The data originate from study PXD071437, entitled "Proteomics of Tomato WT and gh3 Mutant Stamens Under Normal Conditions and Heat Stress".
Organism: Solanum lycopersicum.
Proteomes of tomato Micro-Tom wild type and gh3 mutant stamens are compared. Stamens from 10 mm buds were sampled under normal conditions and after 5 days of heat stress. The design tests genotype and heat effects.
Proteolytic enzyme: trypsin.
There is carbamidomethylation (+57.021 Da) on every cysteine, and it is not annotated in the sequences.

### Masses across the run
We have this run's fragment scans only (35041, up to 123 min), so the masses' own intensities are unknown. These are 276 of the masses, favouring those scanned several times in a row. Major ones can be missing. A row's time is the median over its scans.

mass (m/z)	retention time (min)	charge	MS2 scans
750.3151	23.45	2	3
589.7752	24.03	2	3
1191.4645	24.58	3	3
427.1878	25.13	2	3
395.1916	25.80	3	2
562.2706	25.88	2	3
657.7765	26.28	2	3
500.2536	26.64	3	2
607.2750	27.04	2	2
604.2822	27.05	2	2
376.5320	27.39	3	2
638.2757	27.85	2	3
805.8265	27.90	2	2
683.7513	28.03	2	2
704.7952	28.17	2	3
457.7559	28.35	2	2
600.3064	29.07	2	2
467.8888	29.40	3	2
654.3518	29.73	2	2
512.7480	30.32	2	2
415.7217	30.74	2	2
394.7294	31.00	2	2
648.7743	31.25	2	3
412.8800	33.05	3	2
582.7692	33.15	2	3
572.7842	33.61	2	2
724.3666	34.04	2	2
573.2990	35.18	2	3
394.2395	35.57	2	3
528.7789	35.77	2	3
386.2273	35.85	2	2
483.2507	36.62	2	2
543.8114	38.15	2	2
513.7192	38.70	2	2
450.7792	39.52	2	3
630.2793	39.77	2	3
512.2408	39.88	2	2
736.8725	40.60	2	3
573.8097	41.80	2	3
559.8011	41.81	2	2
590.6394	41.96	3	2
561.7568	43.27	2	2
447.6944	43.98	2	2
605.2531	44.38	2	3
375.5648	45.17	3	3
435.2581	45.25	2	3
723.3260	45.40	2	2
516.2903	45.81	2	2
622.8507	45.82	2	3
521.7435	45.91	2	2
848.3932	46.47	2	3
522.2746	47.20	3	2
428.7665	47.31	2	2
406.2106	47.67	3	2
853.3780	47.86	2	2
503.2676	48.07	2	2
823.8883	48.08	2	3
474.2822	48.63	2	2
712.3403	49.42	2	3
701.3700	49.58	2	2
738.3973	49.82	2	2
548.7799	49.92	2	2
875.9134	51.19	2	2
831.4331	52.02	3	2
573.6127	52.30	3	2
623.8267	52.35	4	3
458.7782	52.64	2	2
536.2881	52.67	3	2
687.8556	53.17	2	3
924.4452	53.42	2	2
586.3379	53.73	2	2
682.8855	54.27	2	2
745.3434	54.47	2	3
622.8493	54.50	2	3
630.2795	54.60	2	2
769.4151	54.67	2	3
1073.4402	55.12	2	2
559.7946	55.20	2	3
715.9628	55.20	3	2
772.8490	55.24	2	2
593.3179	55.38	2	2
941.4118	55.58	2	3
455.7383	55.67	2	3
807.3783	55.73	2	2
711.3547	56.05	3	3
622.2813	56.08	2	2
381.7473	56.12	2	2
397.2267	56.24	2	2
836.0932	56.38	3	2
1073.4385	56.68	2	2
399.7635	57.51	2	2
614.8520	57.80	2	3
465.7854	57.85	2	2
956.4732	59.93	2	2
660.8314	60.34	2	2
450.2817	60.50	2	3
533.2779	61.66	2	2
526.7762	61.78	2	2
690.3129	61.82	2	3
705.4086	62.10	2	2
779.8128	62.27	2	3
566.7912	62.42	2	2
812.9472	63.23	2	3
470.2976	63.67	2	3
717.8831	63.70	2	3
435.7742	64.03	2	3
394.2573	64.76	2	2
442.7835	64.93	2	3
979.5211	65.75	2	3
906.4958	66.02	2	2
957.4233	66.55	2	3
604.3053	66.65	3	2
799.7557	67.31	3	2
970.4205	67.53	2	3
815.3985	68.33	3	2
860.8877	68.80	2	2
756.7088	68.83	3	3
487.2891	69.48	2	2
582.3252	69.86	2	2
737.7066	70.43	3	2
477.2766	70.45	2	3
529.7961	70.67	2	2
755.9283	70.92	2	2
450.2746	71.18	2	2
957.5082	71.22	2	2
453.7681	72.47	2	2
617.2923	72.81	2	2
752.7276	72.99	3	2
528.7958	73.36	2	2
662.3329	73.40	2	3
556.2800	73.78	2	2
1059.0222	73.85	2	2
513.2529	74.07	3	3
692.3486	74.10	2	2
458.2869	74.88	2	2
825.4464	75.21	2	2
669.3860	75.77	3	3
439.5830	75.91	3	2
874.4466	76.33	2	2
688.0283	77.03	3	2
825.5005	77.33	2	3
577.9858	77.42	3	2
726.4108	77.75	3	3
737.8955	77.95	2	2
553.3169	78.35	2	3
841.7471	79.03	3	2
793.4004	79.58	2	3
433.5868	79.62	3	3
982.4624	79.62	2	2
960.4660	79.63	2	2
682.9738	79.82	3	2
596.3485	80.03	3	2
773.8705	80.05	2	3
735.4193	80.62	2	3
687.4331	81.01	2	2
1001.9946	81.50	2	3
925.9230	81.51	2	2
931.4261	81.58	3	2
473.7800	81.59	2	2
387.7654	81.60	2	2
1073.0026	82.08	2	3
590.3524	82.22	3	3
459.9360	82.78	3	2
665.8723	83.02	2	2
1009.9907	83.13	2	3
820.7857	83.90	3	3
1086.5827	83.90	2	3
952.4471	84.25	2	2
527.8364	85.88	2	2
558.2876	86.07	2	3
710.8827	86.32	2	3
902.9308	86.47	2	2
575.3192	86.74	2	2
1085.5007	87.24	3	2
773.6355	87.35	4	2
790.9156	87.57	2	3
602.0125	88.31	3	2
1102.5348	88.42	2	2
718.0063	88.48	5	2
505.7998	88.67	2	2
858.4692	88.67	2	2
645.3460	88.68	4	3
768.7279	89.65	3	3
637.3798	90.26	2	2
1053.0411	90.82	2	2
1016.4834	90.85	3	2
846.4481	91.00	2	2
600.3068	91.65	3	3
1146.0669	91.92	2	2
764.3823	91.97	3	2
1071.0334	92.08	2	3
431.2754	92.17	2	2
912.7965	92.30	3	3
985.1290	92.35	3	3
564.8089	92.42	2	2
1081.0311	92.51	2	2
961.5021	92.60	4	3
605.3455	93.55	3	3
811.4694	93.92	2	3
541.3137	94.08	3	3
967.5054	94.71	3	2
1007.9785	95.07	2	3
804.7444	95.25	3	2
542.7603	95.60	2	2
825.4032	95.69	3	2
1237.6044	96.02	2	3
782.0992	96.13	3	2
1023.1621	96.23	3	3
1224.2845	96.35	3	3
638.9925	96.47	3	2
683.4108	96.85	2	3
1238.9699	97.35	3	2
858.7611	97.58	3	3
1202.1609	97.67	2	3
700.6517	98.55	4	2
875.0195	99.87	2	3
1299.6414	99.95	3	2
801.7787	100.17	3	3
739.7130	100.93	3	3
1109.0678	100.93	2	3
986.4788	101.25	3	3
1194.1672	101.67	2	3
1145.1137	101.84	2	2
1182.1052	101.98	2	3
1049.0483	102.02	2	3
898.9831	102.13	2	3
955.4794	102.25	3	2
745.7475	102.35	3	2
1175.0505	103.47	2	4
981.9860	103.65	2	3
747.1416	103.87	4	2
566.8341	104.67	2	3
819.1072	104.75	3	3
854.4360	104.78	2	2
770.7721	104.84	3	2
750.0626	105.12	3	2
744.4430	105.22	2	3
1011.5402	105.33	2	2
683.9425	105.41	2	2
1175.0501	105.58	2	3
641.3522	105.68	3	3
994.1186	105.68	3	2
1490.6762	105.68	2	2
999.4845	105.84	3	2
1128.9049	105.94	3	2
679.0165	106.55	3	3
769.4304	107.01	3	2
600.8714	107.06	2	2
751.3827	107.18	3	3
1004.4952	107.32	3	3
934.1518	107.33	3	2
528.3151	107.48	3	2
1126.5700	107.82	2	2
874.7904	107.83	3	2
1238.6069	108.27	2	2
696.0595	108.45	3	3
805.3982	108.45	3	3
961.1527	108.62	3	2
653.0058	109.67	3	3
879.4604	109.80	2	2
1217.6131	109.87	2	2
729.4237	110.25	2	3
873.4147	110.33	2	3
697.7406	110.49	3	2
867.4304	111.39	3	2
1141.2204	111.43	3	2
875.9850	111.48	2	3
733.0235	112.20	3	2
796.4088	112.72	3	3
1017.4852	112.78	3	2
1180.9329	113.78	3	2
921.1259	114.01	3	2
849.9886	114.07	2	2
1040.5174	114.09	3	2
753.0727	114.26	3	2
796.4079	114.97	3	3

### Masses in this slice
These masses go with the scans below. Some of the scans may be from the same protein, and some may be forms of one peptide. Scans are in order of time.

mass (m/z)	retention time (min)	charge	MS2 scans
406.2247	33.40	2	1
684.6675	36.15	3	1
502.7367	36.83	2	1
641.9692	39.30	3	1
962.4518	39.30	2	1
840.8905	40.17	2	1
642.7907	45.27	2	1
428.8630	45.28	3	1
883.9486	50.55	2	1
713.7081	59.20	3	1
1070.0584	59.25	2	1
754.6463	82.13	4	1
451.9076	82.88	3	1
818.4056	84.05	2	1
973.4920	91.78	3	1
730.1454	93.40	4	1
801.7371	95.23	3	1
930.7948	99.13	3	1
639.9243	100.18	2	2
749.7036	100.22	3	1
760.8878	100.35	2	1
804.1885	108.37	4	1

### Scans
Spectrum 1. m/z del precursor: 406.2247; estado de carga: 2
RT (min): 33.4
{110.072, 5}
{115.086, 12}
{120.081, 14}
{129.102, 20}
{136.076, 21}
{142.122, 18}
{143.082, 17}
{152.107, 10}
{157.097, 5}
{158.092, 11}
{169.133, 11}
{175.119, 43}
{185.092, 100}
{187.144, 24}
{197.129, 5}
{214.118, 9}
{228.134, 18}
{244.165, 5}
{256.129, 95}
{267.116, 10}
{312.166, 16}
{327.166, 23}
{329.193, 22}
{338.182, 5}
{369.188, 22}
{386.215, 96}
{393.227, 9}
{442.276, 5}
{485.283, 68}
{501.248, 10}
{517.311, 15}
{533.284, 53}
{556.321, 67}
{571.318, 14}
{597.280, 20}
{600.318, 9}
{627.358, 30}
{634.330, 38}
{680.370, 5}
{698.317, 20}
Best hit: [Acetyl]-AAAAVGPGR (almost certain)
Protein: Pyrophosphate--fructose 6-phosphate 1-phosphotransferase subunit beta (PFP-BETA, A0A3Q7I7K7)
Peak assignments:
{110.072, 5} "?"
{115.086, 12} "int. AA-CO"
{120.081, 14} "?"
{129.102, 20} "?"
{136.076, 21} "?"
{142.122, 18} "?"
{143.082, 17} "int. AA"
{152.107, 10} "?"
{157.097, 5} "a2"
{158.092, 11} "y1-NH3"
{169.133, 11} "?"
{175.119, 43} "y1"
{185.092, 100} "b2"
{187.144, 24} "?"
{197.129, 5} "?"
{214.118, 9} "int. AAA"
{228.134, 18} "a3"
{244.165, 5} "?"
{256.129, 95} "b3"
{267.116, 10} "?"
{312.166, 16} "y3-NH3"
{327.166, 23} "b4"
{329.193, 22} "y3"
{338.182, 5} "?"
{369.188, 22} "y4-NH3"
{386.215, 96} "y4"
{393.227, 9} "?"
{442.276, 5} "?"
{485.283, 68} "y5"
{501.248, 10} "?"
{517.311, 15} "?"
{533.284, 53} "?"
{556.321, 67} "y6"
{571.318, 14} "?"
{597.280, 20} "?"
{600.318, 9} "?"
{627.358, 30} "y7"
{634.330, 38} "?"
{680.370, 5} "?"
{698.317, 20} "?"

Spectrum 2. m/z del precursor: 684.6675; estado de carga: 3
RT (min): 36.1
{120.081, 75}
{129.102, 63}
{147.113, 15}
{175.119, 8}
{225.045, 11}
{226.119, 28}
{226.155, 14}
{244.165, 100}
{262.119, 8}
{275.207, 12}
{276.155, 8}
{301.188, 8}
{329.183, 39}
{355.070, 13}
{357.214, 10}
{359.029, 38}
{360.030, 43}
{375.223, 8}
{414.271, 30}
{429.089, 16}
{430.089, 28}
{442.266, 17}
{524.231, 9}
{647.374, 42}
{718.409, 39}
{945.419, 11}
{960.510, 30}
Best hit: DKIESDEQFNQAAETAKK (highly likely)
Protein: Pyrophosphate--fructose 6-phosphate 1-phosphotransferase subunit beta (PFP-BETA, A0A3Q7I7K7)
Peak assignments:
{120.081, 75} "Imm-F"
{129.102, 63} "y1-H2O"
{147.113, 15} "y1"
{175.119, 8} "?"
{225.045, 11} "?"
{226.119, 28} "b2-H2O"
{226.155, 14} "?"
{244.165, 100} "?"
{262.119, 8} "?"
{275.207, 12} "y2"
{276.155, 8} "?"
{301.188, 8} "int. TAK"
{329.183, 39} "?"
{355.070, 13} "?"
{357.214, 10} "b3"
{359.029, 38} "?"
{360.030, 43} "?"
{375.223, 8} "?"
{414.271, 30} "?"
{429.089, 16} "?"
{430.089, 28} "?"
{442.266, 17} "?"
{524.231, 9} "?"
{647.374, 42} "y6"
{718.409, 39} "y7"
{945.419, 11} "b8"
{960.510, 30} "y9"

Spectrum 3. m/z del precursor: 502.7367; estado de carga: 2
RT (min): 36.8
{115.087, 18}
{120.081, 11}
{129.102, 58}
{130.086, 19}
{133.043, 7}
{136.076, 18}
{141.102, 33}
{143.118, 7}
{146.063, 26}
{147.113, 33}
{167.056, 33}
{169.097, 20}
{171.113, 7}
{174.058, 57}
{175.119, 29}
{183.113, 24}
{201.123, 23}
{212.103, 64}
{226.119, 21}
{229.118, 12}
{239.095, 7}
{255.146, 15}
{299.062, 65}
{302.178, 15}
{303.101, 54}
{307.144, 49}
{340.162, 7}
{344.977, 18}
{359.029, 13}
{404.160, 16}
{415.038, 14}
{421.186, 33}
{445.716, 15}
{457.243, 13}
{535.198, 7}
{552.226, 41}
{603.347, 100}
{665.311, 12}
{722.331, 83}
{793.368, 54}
Best hit: GGPAGIMNCK (almost certain)
Protein: Pyrophosphate--fructose 6-phosphate 1-phosphotransferase subunit beta (PFP-BETA, A0A3Q7I7K7)
Peak assignments:
{115.087, 18} "?"
{120.081, 11} "?"
{129.102, 58} "y1-H2O"
{130.086, 19} "y1-NH3"
{133.043, 7} "Imm-C(cam)"
{136.076, 18} "?"
{141.102, 33} "?"
{143.118, 7} "?"
{146.063, 26} "?"
{147.113, 33} "y1"
{167.056, 33} "?"
{169.097, 20} "?"
{171.113, 7} "?"
{174.058, 57} "?"
{175.119, 29} "?"
{183.113, 24} "?"
{201.123, 23} "?"
{212.103, 64} "b3"
{226.119, 21} "int. GPA"
{229.118, 12} "?"
{239.095, 7} "?"
{255.146, 15} "?"
{299.062, 65} "?"
{302.178, 15} "?"
{303.101, 54} "?"
{307.144, 49} "y2"
{340.162, 7} "b5"
{344.977, 18} "?"
{359.029, 13} "?"
{404.160, 16} "y3-NH3"
{415.038, 14} "?"
{421.186, 33} "y3"
{445.716, 15} "y8++"
{457.243, 13} "?"
{535.198, 7} "y4-NH3"
{552.226, 41} "y4"
{603.347, 100} "?"
{665.311, 12} "y5"
{722.331, 83} "y6"
{793.368, 54} "y7"

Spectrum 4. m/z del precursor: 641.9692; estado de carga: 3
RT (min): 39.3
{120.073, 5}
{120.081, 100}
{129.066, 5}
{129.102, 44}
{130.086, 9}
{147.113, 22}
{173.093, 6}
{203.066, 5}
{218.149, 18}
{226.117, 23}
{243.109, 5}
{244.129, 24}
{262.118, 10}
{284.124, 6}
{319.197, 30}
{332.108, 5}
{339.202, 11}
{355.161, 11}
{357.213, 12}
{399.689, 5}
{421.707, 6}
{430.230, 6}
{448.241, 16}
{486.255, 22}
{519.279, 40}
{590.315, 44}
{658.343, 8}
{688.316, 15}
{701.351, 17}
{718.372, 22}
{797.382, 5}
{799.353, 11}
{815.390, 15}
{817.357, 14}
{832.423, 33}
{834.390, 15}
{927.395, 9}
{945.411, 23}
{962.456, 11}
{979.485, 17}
Compared with scan 2, this peptide measures about 128.09 Da lighter. Shared peaks include that scan's b3, b8 and y1. Moved by the same mass: that scan's y6 to 519.279 (y5 here), y7 to 590.315 (y6 here), y9 to 832.423 (y8 here).
Best hit: DKIESDEQFNQAAETAK (almost certain)
Protein: Pyrophosphate--fructose 6-phosphate 1-phosphotransferase subunit beta (PFP-BETA, A0A3Q7I7K7)
Peak assignments:
{120.073, 5} "?"
{120.081, 100} "Imm-F"
{129.066, 5} "?"
{129.102, 44} "y1-H2O"
{130.086, 9} "y1-NH3"
{147.113, 22} "y1"
{173.093, 6} "int. TA"
{203.066, 5} "int. SD"
{218.149, 18} "y2"
{226.117, 23} "b2-H2O"
{243.109, 5} "int. NQ"
{244.129, 24} "b2"
{262.118, 10} "int. FN"
{284.124, 6} "?"
{319.197, 30} "y3"
{332.108, 5} "int. ESD"
{339.202, 11} "b3-H2O"
{355.161, 11} "?"
{357.213, 12} "b3"
{399.689, 5} "?"
{421.707, 6} "?"
{430.230, 6} "y4-H2O"
{448.241, 16} "y4"
{486.255, 22} "b4"
{519.279, 40} "y5"
{590.315, 44} "y6"
{658.343, 8} "?"
{688.316, 15} "b6"
{701.351, 17} "y7-NH3"
{718.372, 22} "y7"
{797.382, 5} "?"
{799.353, 11} "b7-H2O"
{815.390, 15} "y8-NH3"
{817.357, 14} "b7"
{832.423, 33} "y8"
{834.390, 15} "?"
{927.395, 9} "?"
{945.411, 23} "b8"
{962.456, 11} "y9-NH3"
{979.485, 17} "y9"

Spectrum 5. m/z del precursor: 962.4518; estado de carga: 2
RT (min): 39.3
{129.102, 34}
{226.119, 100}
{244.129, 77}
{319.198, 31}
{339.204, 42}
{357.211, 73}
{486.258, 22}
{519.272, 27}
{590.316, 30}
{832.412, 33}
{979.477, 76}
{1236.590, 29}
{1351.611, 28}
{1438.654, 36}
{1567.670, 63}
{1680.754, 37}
Same neutral mass as scan 4, at another charge and at about the same time. The peaks in common include that scan's b2, b3, b4, y3, y5, y6, y8 and y9.
Best hit: DKIESDEQFNQAAETAK (almost certain)
Protein: Pyrophosphate--fructose 6-phosphate 1-phosphotransferase subunit beta (PFP-BETA, A0A3Q7I7K7)
Peak assignments:
{129.102, 34} "y1-H2O"
{226.119, 100} "b2-H2O"
{244.129, 77} "b2"
{319.198, 31} "y3"
{339.204, 42} "b3-H2O"
{357.211, 73} "b3"
{486.258, 22} "b4"
{519.272, 27} "y5"
{590.316, 30} "y6"
{832.412, 33} "y8"
{979.477, 76} "y9"
{1236.590, 29} "y11"
{1351.611, 28} "y12"
{1438.654, 36} "y13"
{1567.670, 63} "y14"
{1680.754, 37} "y15"

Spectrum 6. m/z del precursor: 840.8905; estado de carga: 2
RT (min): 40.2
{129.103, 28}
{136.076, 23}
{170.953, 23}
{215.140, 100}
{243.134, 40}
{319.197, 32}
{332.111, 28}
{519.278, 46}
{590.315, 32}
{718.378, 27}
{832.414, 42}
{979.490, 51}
Compared with scan 4, this peptide measures about 243.12 Da lighter. The peaks in common include that scan's y3, y5, y6, y7, y8 and y9. Shifted by that mass: scan 4's b4 to 243.134 (b2 here).
Best hit: IESDEQFNQAAETAK (almost certain)
Protein: Pyrophosphate--fructose 6-phosphate 1-phosphotransferase subunit beta (PFP-BETA, A0A3Q7I7K7)
Peak assignments:
{129.103, 28} "y1-H2O"
{136.076, 23} "?"
{170.953, 23} "?"
{215.140, 100} "a2"
{243.134, 40} "b2"
{319.197, 32} "y3"
{332.111, 28} "int. ESD"
{519.278, 46} "y5"
{590.315, 32} "y6"
{718.378, 27} "y7"
{832.414, 42} "y8"
{979.490, 51} "y9"

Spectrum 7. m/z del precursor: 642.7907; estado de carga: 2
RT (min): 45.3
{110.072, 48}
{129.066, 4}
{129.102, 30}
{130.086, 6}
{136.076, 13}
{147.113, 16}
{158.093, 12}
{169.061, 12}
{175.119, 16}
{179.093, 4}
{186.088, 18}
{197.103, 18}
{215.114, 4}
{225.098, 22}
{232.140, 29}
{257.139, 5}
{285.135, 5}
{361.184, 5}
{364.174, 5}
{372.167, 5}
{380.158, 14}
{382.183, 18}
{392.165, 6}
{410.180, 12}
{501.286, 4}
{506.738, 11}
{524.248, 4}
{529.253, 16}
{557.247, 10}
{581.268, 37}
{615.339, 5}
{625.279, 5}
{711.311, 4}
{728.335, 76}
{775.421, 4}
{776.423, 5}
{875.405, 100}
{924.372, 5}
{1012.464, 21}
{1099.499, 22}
Best hit: GQSHFFGYEGR (almost certain)
Protein: Pyrophosphate--fructose 6-phosphate 1-phosphotransferase subunit beta (PFP-BETA, A0A3Q7I7K7)
Peak assignments:
{110.072, 48} "Imm-H"
{129.066, 4} "?"
{129.102, 30} "?"
{130.086, 6} "?"
{136.076, 13} "Imm-Y"
{147.113, 16} "?"
{158.093, 12} "a2"
{169.061, 12} "b2-NH3"
{175.119, 16} "y1"
{179.093, 4} "?"
{186.088, 18} "b2"
{197.103, 18} "int. SH-CO"
{215.114, 4} "y2-NH3"
{225.098, 22} "int. SH"
{232.140, 29} "y2"
{257.139, 5} "int. HF-CO"
{285.135, 5} "int. HF"
{361.184, 5} "y3"
{364.174, 5} "?"
{372.167, 5} "b7-H2O++"
{380.158, 14} "?"
{382.183, 18} "a4"
{392.165, 6} "b4-H2O"
{410.180, 12} "b4"
{501.286, 4} "?"
{506.738, 11} "y8++"
{524.248, 4} "y4"
{529.253, 16} "a5"
{557.247, 10} "b5"
{581.268, 37} "y5"
{615.339, 5} "?"
{625.279, 5} "?"
{711.311, 4} "y6-NH3"
{728.335, 76} "y6"
{775.421, 4} "?"
{776.423, 5} "?"
{875.405, 100} "y7"
{924.372, 5} "?"
{1012.464, 21} "y8"
{1099.499, 22} "y9"

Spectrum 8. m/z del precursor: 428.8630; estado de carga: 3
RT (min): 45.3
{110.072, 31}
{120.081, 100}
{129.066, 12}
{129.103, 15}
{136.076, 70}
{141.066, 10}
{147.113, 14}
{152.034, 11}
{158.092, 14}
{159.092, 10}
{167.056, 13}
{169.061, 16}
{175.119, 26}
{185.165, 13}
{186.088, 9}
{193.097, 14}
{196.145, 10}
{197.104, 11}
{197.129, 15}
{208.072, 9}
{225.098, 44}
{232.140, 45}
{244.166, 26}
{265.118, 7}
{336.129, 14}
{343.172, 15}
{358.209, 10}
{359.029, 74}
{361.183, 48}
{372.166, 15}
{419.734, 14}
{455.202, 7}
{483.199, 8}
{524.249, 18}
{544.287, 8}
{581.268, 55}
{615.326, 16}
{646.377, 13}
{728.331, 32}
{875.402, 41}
The same neutral mass as scan 7, at another charge and at about the same time. The peaks in common include scan 7's b2, y1, y2, y3, y4, y5, y6 and y7.
Best hit: GQSHFFGYEGR (almost certain)
Protein: Pyrophosphate--fructose 6-phosphate 1-phosphotransferase subunit beta (PFP-BETA, A0A3Q7I7K7)
Peak assignments:
{110.072, 31} "Imm-H"
{120.081, 100} "Imm-F"
{129.066, 12} "?"
{129.103, 15} "?"
{136.076, 70} "Imm-Y"
{141.066, 10} "?"
{147.113, 14} "?"
{152.034, 11} "?"
{158.092, 14} "a2"
{159.092, 10} "?"
{167.056, 13} "?"
{169.061, 16} "b2-NH3"
{175.119, 26} "y1"
{185.165, 13} "?"
{186.088, 9} "b2"
{193.097, 14} "?"
{196.145, 10} "?"
{197.104, 11} "int. SH-CO"
{197.129, 15} "?"
{208.072, 9} "?"
{225.098, 44} "int. SH"
{232.140, 45} "y2"
{244.166, 26} "?"
{265.118, 7} "?"
{336.129, 14} "?"
{343.172, 15} "y3-H2O"
{358.209, 10} "?"
{359.029, 74} "?"
{361.183, 48} "y3"
{372.166, 15} "b7-H2O++"
{419.734, 14} "?"
{455.202, 7} "?"
{483.199, 8} "?"
{524.249, 18} "y4"
{544.287, 8} "?"
{581.268, 55} "y5"
{615.326, 16} "?"
{646.377, 13} "?"
{728.331, 32} "y6"
{875.402, 41} "y7"

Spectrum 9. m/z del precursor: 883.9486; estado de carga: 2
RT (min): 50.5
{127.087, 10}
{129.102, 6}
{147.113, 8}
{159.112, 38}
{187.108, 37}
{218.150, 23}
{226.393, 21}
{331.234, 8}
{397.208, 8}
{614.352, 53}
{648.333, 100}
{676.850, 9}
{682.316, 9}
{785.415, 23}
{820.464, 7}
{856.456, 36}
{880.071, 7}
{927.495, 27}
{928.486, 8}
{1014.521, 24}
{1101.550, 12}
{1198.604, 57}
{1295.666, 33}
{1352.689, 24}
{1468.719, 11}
Best hit: SVIDGPPSSAAGNPGEIAK (almost certain)
Protein: Pyrophosphate--fructose 6-phosphate 1-phosphotransferase subunit beta (PFP-BETA, A0A3Q7I7K7)
Peak assignments:
{127.087, 10} "?"
{129.102, 6} "y1-H2O"
{147.113, 8} "y1"
{159.112, 38} "a2"
{187.108, 37} "b2"
{218.150, 23} "y2"
{226.393, 21} "?"
{331.234, 8} "y3"
{397.208, 8} "b4-H2O"
{614.352, 53} "y6"
{648.333, 100} "y14++"
{676.850, 9} "y15++"
{682.316, 9} "?"
{785.415, 23} "y8"
{820.464, 7} "?"
{856.456, 36} "y9"
{880.071, 7} "?"
{927.495, 27} "y10"
{928.486, 8} "?"
{1014.521, 24} "y11"
{1101.550, 12} "y12"
{1198.604, 57} "y13"
{1295.666, 33} "y14"
{1352.689, 24} "y15"
{1468.719, 11} "?"

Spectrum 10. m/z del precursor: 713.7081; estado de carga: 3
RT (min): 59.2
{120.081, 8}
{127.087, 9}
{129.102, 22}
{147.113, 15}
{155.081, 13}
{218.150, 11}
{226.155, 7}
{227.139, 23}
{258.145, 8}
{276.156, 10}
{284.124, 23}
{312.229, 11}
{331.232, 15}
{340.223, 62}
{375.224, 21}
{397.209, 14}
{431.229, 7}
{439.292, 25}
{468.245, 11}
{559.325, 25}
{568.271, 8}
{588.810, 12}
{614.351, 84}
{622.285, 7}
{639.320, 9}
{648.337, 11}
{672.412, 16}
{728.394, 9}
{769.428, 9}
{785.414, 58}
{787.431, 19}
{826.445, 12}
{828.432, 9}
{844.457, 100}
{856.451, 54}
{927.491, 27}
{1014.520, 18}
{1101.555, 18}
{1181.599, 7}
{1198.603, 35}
Relative to scan 9, the neutral mass is about 372.22 Da heavier. Shared peaks include that scan's y6, y8, y9, y10, y11, y12, y13 and y14++. Moved by the same mass: that scan's b2 to 559.325 (b5 here).
Best hit: KPFSVIDGPPSSAAGNPGEIAK (almost certain)
Protein: Pyrophosphate--fructose 6-phosphate 1-phosphotransferase subunit beta (PFP-BETA, A0A3Q7I7K7)
Peak assignments:
{120.081, 8} "Imm-F"
{127.087, 9} "int. GP-CO"
{129.102, 22} "y1-H2O"
{147.113, 15} "y1"
{155.081, 13} "int. GP"
{218.150, 11} "y2"
{226.155, 7} "b2"
{227.139, 23} "?"
{258.145, 8} "?"
{276.156, 10} "?"
{284.124, 23} "int. PGE"
{312.229, 11} "?"
{331.232, 15} "y3"
{340.223, 62} "?"
{375.224, 21} "?"
{397.209, 14} "int. PGEI"
{431.229, 7} "int. PFSV"
{439.292, 25} "?"
{468.245, 11} "int. PGEIA"
{559.325, 25} "b5"
{568.271, 8} "?"
{588.810, 12} "?"
{614.351, 84} "y6"
{622.285, 7} "?"
{639.320, 9} "?"
{648.337, 11} "y14++"
{672.412, 16} "b6"
{728.394, 9} "y7"
{769.428, 9} "b7-H2O"
{785.414, 58} "y8"
{787.431, 19} "b7"
{826.445, 12} "b8-H2O"
{828.432, 9} "?"
{844.457, 100} "b8"
{856.451, 54} "y9"
{927.491, 27} "y10"
{1014.520, 18} "y11"
{1101.555, 18} "y12"
{1181.599, 7} "?"
{1198.603, 35} "y13"

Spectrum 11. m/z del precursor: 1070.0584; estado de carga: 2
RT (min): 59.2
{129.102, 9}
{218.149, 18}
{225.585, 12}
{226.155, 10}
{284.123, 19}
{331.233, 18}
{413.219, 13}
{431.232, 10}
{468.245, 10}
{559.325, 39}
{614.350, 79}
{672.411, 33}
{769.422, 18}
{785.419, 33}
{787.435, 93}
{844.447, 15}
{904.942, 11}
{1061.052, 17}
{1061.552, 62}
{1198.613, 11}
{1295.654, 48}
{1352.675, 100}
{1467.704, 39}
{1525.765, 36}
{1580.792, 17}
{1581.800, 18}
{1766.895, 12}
Same neutral mass as scan 10, at another charge and at about the same time. The peaks in common include scan 10's b6, b7, b8, y2, y3, y6, y8 and y13.
Best hit: KPFSVIDGPPSSAAGNPGEIAK (almost certain)
Protein: Pyrophosphate--fructose 6-phosphate 1-phosphotransferase subunit beta (PFP-BETA, A0A3Q7I7K7)
Peak assignments:
{129.102, 9} "y1-H2O"
{218.149, 18} "y2"
{225.585, 12} "?"
{226.155, 10} "b2"
{284.123, 19} "int. PGE"
{331.233, 18} "y3"
{413.219, 13} "?"
{431.232, 10} "int. PFSV"
{468.245, 10} "int. PGEIA"
{559.325, 39} "b5"
{614.350, 79} "y6"
{672.411, 33} "b6"
{769.422, 18} "b7-H2O"
{785.419, 33} "y8"
{787.435, 93} "b7"
{844.447, 15} "b8"
{904.942, 11} "b19++"
{1061.052, 17} "precursor-H2O++"
{1061.552, 62} "precursor-NH3++"
{1198.613, 11} "y13"
{1295.654, 48} "y14"
{1352.675, 100} "y15"
{1467.704, 39} "y16"
{1525.765, 36} "b16"
{1580.792, 17} "y17"
{1581.800, 18} "y17 isotope"
{1766.895, 12} "y19"

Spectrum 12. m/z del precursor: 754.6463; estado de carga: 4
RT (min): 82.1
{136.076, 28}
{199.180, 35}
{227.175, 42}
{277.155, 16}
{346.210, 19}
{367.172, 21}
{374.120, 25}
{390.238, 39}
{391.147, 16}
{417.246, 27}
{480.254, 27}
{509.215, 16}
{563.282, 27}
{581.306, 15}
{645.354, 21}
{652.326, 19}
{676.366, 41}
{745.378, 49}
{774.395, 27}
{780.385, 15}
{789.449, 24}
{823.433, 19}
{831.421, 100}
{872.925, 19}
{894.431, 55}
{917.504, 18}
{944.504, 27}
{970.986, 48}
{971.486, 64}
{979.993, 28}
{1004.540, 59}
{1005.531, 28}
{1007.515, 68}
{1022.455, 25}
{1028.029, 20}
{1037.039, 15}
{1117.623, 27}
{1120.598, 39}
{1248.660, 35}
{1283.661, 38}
Best hit: AASHITLECALQTHPNITIIGEEVAAQK (highly likely)
Protein: Pyrophosphate--fructose 6-phosphate 1-phosphotransferase subunit beta (PFP-BETA, A0A3Q7I7K7)
Peak assignments:
{136.076, 28} "?"
{199.180, 35} "int. II-CO"
{227.175, 42} "int. II"
{277.155, 16} "?"
{346.210, 19} "y3"
{367.172, 21} "b4"
{374.120, 25} "?"
{390.238, 39} "?"
{391.147, 16} "?"
{417.246, 27} "y4"
{480.254, 27} "b5"
{509.215, 16} "?"
{563.282, 27} "?"
{581.306, 15} "b6"
{645.354, 21} "y6"
{652.326, 19} "?"
{676.366, 41} "?"
{745.378, 49} "?"
{774.395, 27} "y7"
{780.385, 15} "?"
{789.449, 24} "?"
{823.433, 19} "b8"
{831.421, 100} "y8"
{872.925, 19} "b16++"
{894.431, 55} "?"
{917.504, 18} "?"
{944.504, 27} "y9"
{970.986, 48} "b18-H2O++"
{971.486, 64} "b18-NH3++"
{979.993, 28} "b18++"
{1004.540, 59} "?"
{1005.531, 28} "?"
{1007.515, 68} "?"
{1022.455, 25} "?"
{1028.029, 20} "b19-NH3++"
{1037.039, 15} "?"
{1117.623, 27} "?"
{1120.598, 39} "?"
{1248.660, 35} "?"
{1283.661, 38} "?"

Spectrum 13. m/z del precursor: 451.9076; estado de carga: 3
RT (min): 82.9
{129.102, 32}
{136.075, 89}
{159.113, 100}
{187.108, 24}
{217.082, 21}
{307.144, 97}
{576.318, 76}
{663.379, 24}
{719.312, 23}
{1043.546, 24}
Best hit: SVTDYIVGVICK (highly likely)
Protein: Pyrophosphate--fructose 6-phosphate 1-phosphotransferase subunit beta (PFP-BETA, A0A3Q7I7K7)
Peak assignments:
{129.102, 32} "y1-H2O"
{136.075, 89} "Imm-Y"
{159.113, 100} "a2"
{187.108, 24} "b2"
{217.082, 21} "int. TD"
{307.144, 97} "y2"
{576.318, 76} "y5"
{663.379, 24} "?"
{719.312, 23} "?"
{1043.546, 24} "?"

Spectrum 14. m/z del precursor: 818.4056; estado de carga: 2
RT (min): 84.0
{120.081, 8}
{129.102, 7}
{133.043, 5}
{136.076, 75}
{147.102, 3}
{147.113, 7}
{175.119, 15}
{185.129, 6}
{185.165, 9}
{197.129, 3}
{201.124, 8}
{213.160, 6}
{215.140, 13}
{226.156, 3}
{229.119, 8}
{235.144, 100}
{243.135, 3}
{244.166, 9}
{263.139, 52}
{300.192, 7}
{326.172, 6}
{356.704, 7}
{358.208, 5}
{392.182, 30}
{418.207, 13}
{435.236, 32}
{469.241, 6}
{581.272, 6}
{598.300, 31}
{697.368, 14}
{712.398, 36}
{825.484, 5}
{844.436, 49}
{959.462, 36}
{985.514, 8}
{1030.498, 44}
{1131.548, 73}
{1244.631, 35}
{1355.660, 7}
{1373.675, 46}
Best hit: YVELTADFVYPYR (almost certain)
Protein: Pyrophosphate--fructose 6-phosphate 1-phosphotransferase subunit beta (PFP-BETA, A0A3Q7I7K7)
Peak assignments:
{120.081, 8} "Imm-F"
{129.102, 7} "?"
{133.043, 5} "?"
{136.076, 75} "Imm-Y"
{147.102, 3} "?"
{147.113, 7} "?"
{175.119, 15} "y1"
{185.129, 6} "?"
{185.165, 9} "?"
{197.129, 3} "int. LT-H2O"
{201.124, 8} "int. VE-CO"
{213.160, 6} "?"
{215.140, 13} "int. LT"
{226.156, 3} "?"
{229.119, 8} "int. VE"
{235.144, 100} "a2"
{243.135, 3} "int. EL"
{244.166, 9} "?"
{263.139, 52} "b2"
{300.192, 7} "?"
{326.172, 6} "?"
{356.704, 7} "?"
{358.208, 5} "?"
{392.182, 30} "b3"
{418.207, 13} "y3-NH3"
{435.236, 32} "y3"
{469.241, 6} "?"
{581.272, 6} "y4-NH3"
{598.300, 31} "y4"
{697.368, 14} "y5"
{712.398, 36} "?"
{825.484, 5} "?"
{844.436, 49} "y6"
{959.462, 36} "y7"
{985.514, 8} "?"
{1030.498, 44} "y8"
{1131.548, 73} "y9"
{1244.631, 35} "y10"
{1355.660, 7} "y11-H2O"
{1373.675, 46} "y11"

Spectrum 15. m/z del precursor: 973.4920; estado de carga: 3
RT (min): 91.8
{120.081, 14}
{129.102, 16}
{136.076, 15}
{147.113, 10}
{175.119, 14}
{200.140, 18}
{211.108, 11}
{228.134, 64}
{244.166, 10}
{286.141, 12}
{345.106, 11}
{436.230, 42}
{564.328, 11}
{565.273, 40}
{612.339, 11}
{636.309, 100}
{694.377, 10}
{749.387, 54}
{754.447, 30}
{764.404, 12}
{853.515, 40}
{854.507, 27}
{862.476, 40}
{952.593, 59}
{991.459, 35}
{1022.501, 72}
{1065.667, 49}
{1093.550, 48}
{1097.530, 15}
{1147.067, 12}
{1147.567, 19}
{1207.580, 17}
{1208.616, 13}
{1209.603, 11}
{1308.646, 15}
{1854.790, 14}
Best hit: KLNLDGIVVIGGDDSNTNACLLAENFR (almost certain)
Protein: Pyrophosphate--fructose 6-phosphate 1-phosphotransferase subunit beta (PFP-BETA, A0A3Q7I7K7)
Peak assignments:
{120.081, 14} "Imm-F"
{129.102, 16} "?"
{136.076, 15} "?"
{147.113, 10} "?"
{175.119, 14} "y1"
{200.140, 18} "int. LN-CO"
{211.108, 11} "?"
{228.134, 64} "int. LN"
{244.166, 10} "?"
{286.141, 12} "int. LDG"
{345.106, 11} "int. GGDD"
{436.230, 42} "y3"
{564.328, 11} "?"
{565.273, 40} "y4"
{612.339, 11} "?"
{636.309, 100} "y5"
{694.377, 10} "?"
{749.387, 54} "y6"
{754.447, 30} "b7"
{764.404, 12} "?"
{853.515, 40} "b8"
{854.507, 27} "?"
{862.476, 40} "y7"
{952.593, 59} "b9"
{991.459, 35} "?"
{1022.501, 72} "y8"
{1065.667, 49} "b10"
{1093.550, 48} "y9"
{1097.530, 15} "?"
{1147.067, 12} "?"
{1147.567, 19} "?"
{1207.580, 17} "y10"
{1208.616, 13} "?"
{1209.603, 11} "?"
{1308.646, 15} "y11"
{1854.790, 14} "?"

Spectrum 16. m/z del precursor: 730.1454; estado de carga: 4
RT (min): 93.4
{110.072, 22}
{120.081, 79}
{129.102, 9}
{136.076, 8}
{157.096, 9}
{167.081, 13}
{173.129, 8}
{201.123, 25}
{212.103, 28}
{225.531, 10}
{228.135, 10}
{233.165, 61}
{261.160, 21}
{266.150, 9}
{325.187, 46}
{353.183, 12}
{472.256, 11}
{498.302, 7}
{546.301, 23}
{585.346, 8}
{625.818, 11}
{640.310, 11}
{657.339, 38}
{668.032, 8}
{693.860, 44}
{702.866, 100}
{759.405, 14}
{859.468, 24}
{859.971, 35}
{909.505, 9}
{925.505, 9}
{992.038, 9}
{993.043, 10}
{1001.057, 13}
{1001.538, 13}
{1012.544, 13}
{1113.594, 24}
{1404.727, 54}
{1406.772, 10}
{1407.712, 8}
Best hit: LFPNLFGQPSVSLLPGHTSGAALDHTLK (highly likely)
Protein: Pyrophosphate--fructose 6-phosphate 1-phosphotransferase subunit beta (PFP-BETA, A0A3Q7I7K7)
Peak assignments:
{110.072, 22} "Imm-H"
{120.081, 79} "Imm-F"
{129.102, 9} "y1-H2O"
{136.076, 8} "?"
{157.096, 9} "?"
{167.081, 13} "?"
{173.129, 8} "int. SL-CO"
{201.123, 25} "int. SL"
{212.103, 28} "int. PN"
{225.531, 10} "?"
{228.135, 10} "int. NL"
{233.165, 61} "a2"
{261.160, 21} "b2"
{266.150, 9} "?"
{325.187, 46} "int. PNL"
{353.183, 12} "?"
{472.256, 11} "b4"
{498.302, 7} "y4"
{546.301, 23} "?"
{585.346, 8} "b5"
{625.818, 11} "?"
{640.310, 11} "?"
{657.339, 38} "int. PNLFGQ"
{668.032, 8} "?"
{693.860, 44} "y14-H2O++"
{702.866, 100} "y14++"
{759.405, 14} "y15++"
{859.468, 24} "y17++"
{859.971, 35} "y17++ isotope"
{909.505, 9} "?"
{925.505, 9} "y9"
{992.038, 9} "y20-H2O++"
{993.043, 10} "?"
{1001.057, 13} "?"
{1001.538, 13} "?"
{1012.544, 13} "y10"
{1113.594, 24} "y11"
{1404.727, 54} "y14"
{1406.772, 10} "?"
{1407.712, 8} "?"

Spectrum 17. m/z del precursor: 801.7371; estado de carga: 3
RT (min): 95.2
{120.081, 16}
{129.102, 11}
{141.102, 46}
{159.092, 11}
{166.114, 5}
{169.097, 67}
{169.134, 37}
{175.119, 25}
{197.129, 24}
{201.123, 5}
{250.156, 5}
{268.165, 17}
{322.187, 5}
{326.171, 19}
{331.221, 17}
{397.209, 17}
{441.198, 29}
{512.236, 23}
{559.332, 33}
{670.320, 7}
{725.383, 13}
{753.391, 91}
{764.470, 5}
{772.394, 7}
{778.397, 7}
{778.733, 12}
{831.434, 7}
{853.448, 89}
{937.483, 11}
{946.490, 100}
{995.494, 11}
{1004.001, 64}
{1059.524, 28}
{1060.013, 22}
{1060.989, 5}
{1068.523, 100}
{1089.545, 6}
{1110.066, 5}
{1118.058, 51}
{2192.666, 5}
Best hit: APVEDWTVGGTALTSLMDVERR (highly likely)
Protein: Pyrophosphate--fructose 6-phosphate 1-phosphotransferase subunit beta (PFP-BETA, A0A3Q7I7K7)
Peak assignments:
{120.081, 16} "?"
{129.102, 11} "?"
{141.102, 46} "a2"
{159.092, 11} "Imm-W"
{166.114, 5} "y2++"
{169.097, 67} "b2"
{169.134, 37} "int. PV-CO"
{175.119, 25} "y1"
{197.129, 24} "int. PV"
{201.123, 5} "int. TV"
{250.156, 5} "b3-H2O"
{268.165, 17} "b3"
{322.187, 5} "?"
{326.171, 19} "int. PVE"
{331.221, 17} "y2"
{397.209, 17} "b4"
{441.198, 29} "int. PVED"
{512.236, 23} "b5"
{559.332, 33} "y4"
{670.320, 7} "?"
{725.383, 13} "?"
{753.391, 91} "y14++"
{764.470, 5} "?"
{772.394, 7} "?"
{778.397, 7} "?"
{778.733, 12} "?"
{831.434, 7} "?"
{853.448, 89} "y16++"
{937.483, 11} "y17-H2O++"
{946.490, 100} "y17++"
{995.494, 11} "y18-NH3++"
{1004.001, 64} "y18++"
{1059.524, 28} "y19-H2O++"
{1060.013, 22} "y19-NH3++"
{1060.989, 5} "?"
{1068.523, 100} "y19++"
{1089.545, 6} "y9-NH3"
{1110.066, 5} "?"
{1118.058, 51} "y20++"
{2192.666, 5} "?"

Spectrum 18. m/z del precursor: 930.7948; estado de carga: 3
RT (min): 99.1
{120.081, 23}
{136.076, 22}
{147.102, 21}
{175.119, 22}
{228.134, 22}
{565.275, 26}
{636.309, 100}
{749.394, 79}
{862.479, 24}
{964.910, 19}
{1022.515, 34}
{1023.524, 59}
Compared with scan 15, this peptide measures about 128.09 Da lighter. Shared peaks include scan 15's y1, y4, y5, y6, y7 and y8.
Best hit: LNLDGIVVIGGDDSNTNACLLAENFR (highly likely)
Protein: Pyrophosphate--fructose 6-phosphate 1-phosphotransferase subunit beta (PFP-BETA, A0A3Q7I7K7)
Peak assignments:
{120.081, 23} "Imm-F"
{136.076, 22} "?"
{147.102, 21} "?"
{175.119, 22} "y1"
{228.134, 22} "b2"
{565.275, 26} "y4"
{636.309, 100} "y5"
{749.394, 79} "y6"
{862.479, 24} "y7"
{964.910, 19} "?"
{1022.515, 34} "y8"
{1023.524, 59} "?"

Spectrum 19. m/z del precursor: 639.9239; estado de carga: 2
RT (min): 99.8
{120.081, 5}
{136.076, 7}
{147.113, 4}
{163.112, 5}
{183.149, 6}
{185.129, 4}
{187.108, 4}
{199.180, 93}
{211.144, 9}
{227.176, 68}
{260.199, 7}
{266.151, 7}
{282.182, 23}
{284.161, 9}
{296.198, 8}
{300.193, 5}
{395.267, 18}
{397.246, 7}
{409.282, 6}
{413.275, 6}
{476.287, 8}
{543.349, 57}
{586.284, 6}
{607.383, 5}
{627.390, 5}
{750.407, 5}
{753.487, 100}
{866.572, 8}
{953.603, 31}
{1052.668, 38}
Best hit: LIVSLPLPSVLK (almost certain)
Protein: Pyrophosphate--fructose 6-phosphate 1-phosphotransferase subunit beta (PFP-BETA, A0A3Q7I7K7)
Peak assignments:
{120.081, 5} "?"
{136.076, 7} "?"
{147.113, 4} "y1"
{163.112, 5} "?"
{183.149, 6} "int. LP-CO"
{185.129, 4} "?"
{187.108, 4} "int. VS"
{199.180, 93} "a2"
{211.144, 9} "int. LP"
{227.176, 68} "b2"
{260.199, 7} "y2"
{266.151, 7} "int. PSV-H2O"
{282.182, 23} "int. IVS-H2O"
{284.161, 9} "int. PSV"
{296.198, 8} "?"
{300.193, 5} "int. IVS"
{395.267, 18} "b4-H2O"
{397.246, 7} "int. VSLP"
{409.282, 6} "?"
{413.275, 6} "b4"
{476.287, 8} "?"
{543.349, 57} "y5"
{586.284, 6} "?"
{607.383, 5} "int. PLPSVL"
{627.390, 5} "?"
{750.407, 5} "?"
{753.487, 100} "y7"
{866.572, 8} "y8"
{953.603, 31} "y9"
{1052.668, 38} "y10"

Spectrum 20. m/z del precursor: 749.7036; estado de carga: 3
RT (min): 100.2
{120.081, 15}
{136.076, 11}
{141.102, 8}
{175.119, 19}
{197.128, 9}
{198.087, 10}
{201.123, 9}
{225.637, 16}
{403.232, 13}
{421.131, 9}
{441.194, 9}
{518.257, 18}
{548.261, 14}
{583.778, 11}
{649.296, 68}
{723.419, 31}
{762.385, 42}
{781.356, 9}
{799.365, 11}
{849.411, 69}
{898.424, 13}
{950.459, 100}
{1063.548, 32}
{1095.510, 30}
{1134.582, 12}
Best hit: APVEDWTVGGTALTSLMDVER (almost certain)
Protein: Pyrophosphate--fructose 6-phosphate 1-phosphotransferase subunit beta (PFP-BETA, A0A3Q7I7K7)
Peak assignments:
{120.081, 15} "?"
{136.076, 11} "?"
{141.102, 8} "a2"
{175.119, 19} "y1"
{197.128, 9} "int. PV"
{198.087, 10} "?"
{201.123, 9} "int. TV"
{225.637, 16} "?"
{403.232, 13} "y3"
{421.131, 9} "?"
{441.194, 9} "int. PVED"
{518.257, 18} "y4"
{548.261, 14} "?"
{583.778, 11} "?"
{649.296, 68} "y5"
{723.419, 31} "?"
{762.385, 42} "y6"
{781.356, 9} "b7-H2O"
{799.365, 11} "b7"
{849.411, 69} "y7"
{898.424, 13} "b8"
{950.459, 100} "y8"
{1063.548, 32} "y9"
{1095.510, 30} "b11-H2O"
{1134.582, 12} "y10"

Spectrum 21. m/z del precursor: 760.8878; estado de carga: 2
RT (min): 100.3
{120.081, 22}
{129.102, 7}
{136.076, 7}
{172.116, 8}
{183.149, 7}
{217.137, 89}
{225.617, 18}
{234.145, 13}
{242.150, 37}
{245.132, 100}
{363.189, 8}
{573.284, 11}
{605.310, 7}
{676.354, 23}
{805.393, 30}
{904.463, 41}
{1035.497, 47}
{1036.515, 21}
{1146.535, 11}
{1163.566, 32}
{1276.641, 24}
Best hit: MLIQMVEAELESK (almost certain)
Protein: Pyrophosphate--fructose 6-phosphate 1-phosphotransferase subunit beta (PFP-BETA, A0A3Q7I7K7)
Peak assignments:
{120.081, 22} "?"
{129.102, 7} "y1-H2O"
{136.076, 7} "?"
{172.116, 8} "?"
{183.149, 7} "?"
{217.137, 89} "a2"
{225.617, 18} "?"
{234.145, 13} "y2"
{242.150, 37} "int. IQ"
{245.132, 100} "b2"
{363.189, 8} "y3"
{573.284, 11} "y10-H2O++"
{605.310, 7} "y5"
{676.354, 23} "y6"
{805.393, 30} "y7"
{904.463, 41} "y8"
{1035.497, 47} "y9"
{1036.515, 21} "?"
{1146.535, 11} "y10-NH3"
{1163.566, 32} "y10"
{1276.641, 24} "y11"

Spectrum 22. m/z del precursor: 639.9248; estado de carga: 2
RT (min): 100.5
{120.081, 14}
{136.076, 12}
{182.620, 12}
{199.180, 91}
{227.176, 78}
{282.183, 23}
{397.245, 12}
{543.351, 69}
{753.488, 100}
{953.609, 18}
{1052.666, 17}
Same precursor as scan 19. Shared peaks include scan 19's b2, y5, y7, y9 and y10.
Best hit: LIVSLPLPSVLK (highly likely)
Protein: Pyrophosphate--fructose 6-phosphate 1-phosphotransferase subunit beta (PFP-BETA, A0A3Q7I7K7)
Peak assignments:
{120.081, 14} "?"
{136.076, 12} "?"
{182.620, 12} "?"
{199.180, 91} "a2"
{227.176, 78} "b2"
{282.183, 23} "?"
{397.245, 12} "int. VSLP"
{543.351, 69} "y5"
{753.488, 100} "y7"
{953.609, 18} "y9"
{1052.666, 17} "y10"

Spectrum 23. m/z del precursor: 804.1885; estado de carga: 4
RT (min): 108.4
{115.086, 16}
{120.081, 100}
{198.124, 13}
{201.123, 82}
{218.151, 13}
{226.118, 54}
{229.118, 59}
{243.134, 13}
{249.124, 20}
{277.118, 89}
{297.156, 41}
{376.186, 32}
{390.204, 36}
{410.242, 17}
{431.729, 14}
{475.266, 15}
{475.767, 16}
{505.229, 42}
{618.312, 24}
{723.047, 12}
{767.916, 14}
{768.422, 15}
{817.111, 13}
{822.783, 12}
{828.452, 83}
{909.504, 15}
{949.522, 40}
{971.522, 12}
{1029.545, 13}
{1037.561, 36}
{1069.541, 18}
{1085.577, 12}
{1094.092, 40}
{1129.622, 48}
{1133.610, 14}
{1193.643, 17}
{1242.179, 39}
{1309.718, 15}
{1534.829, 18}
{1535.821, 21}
Best hit: DLFELLPQAIQEQLLLERDPHGNVQVAK (highly likely)
Protein: Pyrophosphate--fructose 6-phosphate 1-phosphotransferase subunit beta (PFP-BETA, A0A3Q7I7K7)
Peak assignments:
{115.086, 16} "?"
{120.081, 100} "Imm-F"
{198.124, 13} "int. PQ-CO"
{201.123, 82} "a2"
{218.151, 13} "y2"
{226.118, 54} "int. PQ"
{229.118, 59} "b2"
{243.134, 13} "int. EL"
{249.124, 20} "int. FE-CO"
{277.118, 89} "int. FE"
{297.156, 41} "int. PQA"
{376.186, 32} "b3"
{390.204, 36} "int. LFE"
{410.242, 17} "int. LPQA"
{431.729, 14} "?"
{475.266, 15} "y9++"
{475.767, 16} "y9++ isotope"
{505.229, 42} "b4"
{618.312, 24} "b5"
{723.047, 12} "?"
{767.916, 14} "?"
{768.422, 15} "?"
{817.111, 13} "?"
{822.783, 12} "?"
{828.452, 83} "b7"
{909.504, 15} "?"
{949.522, 40} "y9"
{971.522, 12} "?"
{1029.545, 13} "?"
{1037.561, 36} "y18++"
{1069.541, 18} "?"
{1085.577, 12} "y19-NH3++"
{1094.092, 40} "y19++"
{1129.622, 48} "y20++"
{1133.610, 14} "?"
{1193.643, 17} "y21++"
{1242.179, 39} "y22++"
{1309.718, 15} "?"
{1534.829, 18} "?"
{1535.821, 21} "?"

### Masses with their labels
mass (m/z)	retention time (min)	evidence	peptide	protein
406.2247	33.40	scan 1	[Acetyl]-AAAAVGPGR	PFP-BETA
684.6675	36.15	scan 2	DKIESDEQFNQAAETAKK	PFP-BETA
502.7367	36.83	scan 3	GGPAGIMNCK	PFP-BETA
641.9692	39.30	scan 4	DKIESDEQFNQAAETAK	PFP-BETA
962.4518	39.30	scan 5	DKIESDEQFNQAAETAK	PFP-BETA
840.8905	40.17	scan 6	IESDEQFNQAAETAK	PFP-BETA
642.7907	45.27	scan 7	GQSHFFGYEGR	PFP-BETA
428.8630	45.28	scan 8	GQSHFFGYEGR	PFP-BETA
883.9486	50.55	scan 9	SVIDGPPSSAAGNPGEIAK	PFP-BETA
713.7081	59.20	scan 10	KPFSVIDGPPSSAAGNPGEIAK	PFP-BETA
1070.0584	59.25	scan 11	KPFSVIDGPPSSAAGNPGEIAK	PFP-BETA
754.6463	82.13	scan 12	AASHITLECALQTHPNITIIGEEVAAQK	PFP-BETA
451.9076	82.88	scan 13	SVTDYIVGVICK	PFP-BETA
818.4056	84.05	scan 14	YVELTADFVYPYR	PFP-BETA
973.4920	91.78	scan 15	KLNLDGIVVIGGDDSNTNACLLAENFR	PFP-BETA
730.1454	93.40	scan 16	LFPNLFGQPSVSLLPGHTSGAALDHTLK	PFP-BETA
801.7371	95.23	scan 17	APVEDWTVGGTALTSLMDVERR	PFP-BETA
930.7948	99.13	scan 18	LNLDGIVVIGGDDSNTNACLLAENFR	PFP-BETA
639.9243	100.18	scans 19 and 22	LIVSLPLPSVLK	PFP-BETA
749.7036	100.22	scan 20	APVEDWTVGGTALTSLMDVER	PFP-BETA
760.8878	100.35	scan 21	MLIQMVEAELESK	PFP-BETA
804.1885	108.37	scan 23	DLFELLPQAIQEQLLLERDPHGNVQVAK	PFP-BETA

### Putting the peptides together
- Scans 1, 2, 3, 4, 5, 6, 7, 8, 9, 10, 11, 12, 13, 14, 15, 16, 17, 18, 19, 20, 21, 22 and 23: 19 peptides of Pyrophosphate--fructose 6-phosphate 1-phosphotransferase subunit beta (PFP-BETA, A0A3Q7I7K7). These scans cover residues 2-10, 23-84, 129-151, 164-207, 291-318, 323-334, 390-417, 423-435, 447-457 and 498-519 of its 654 residues.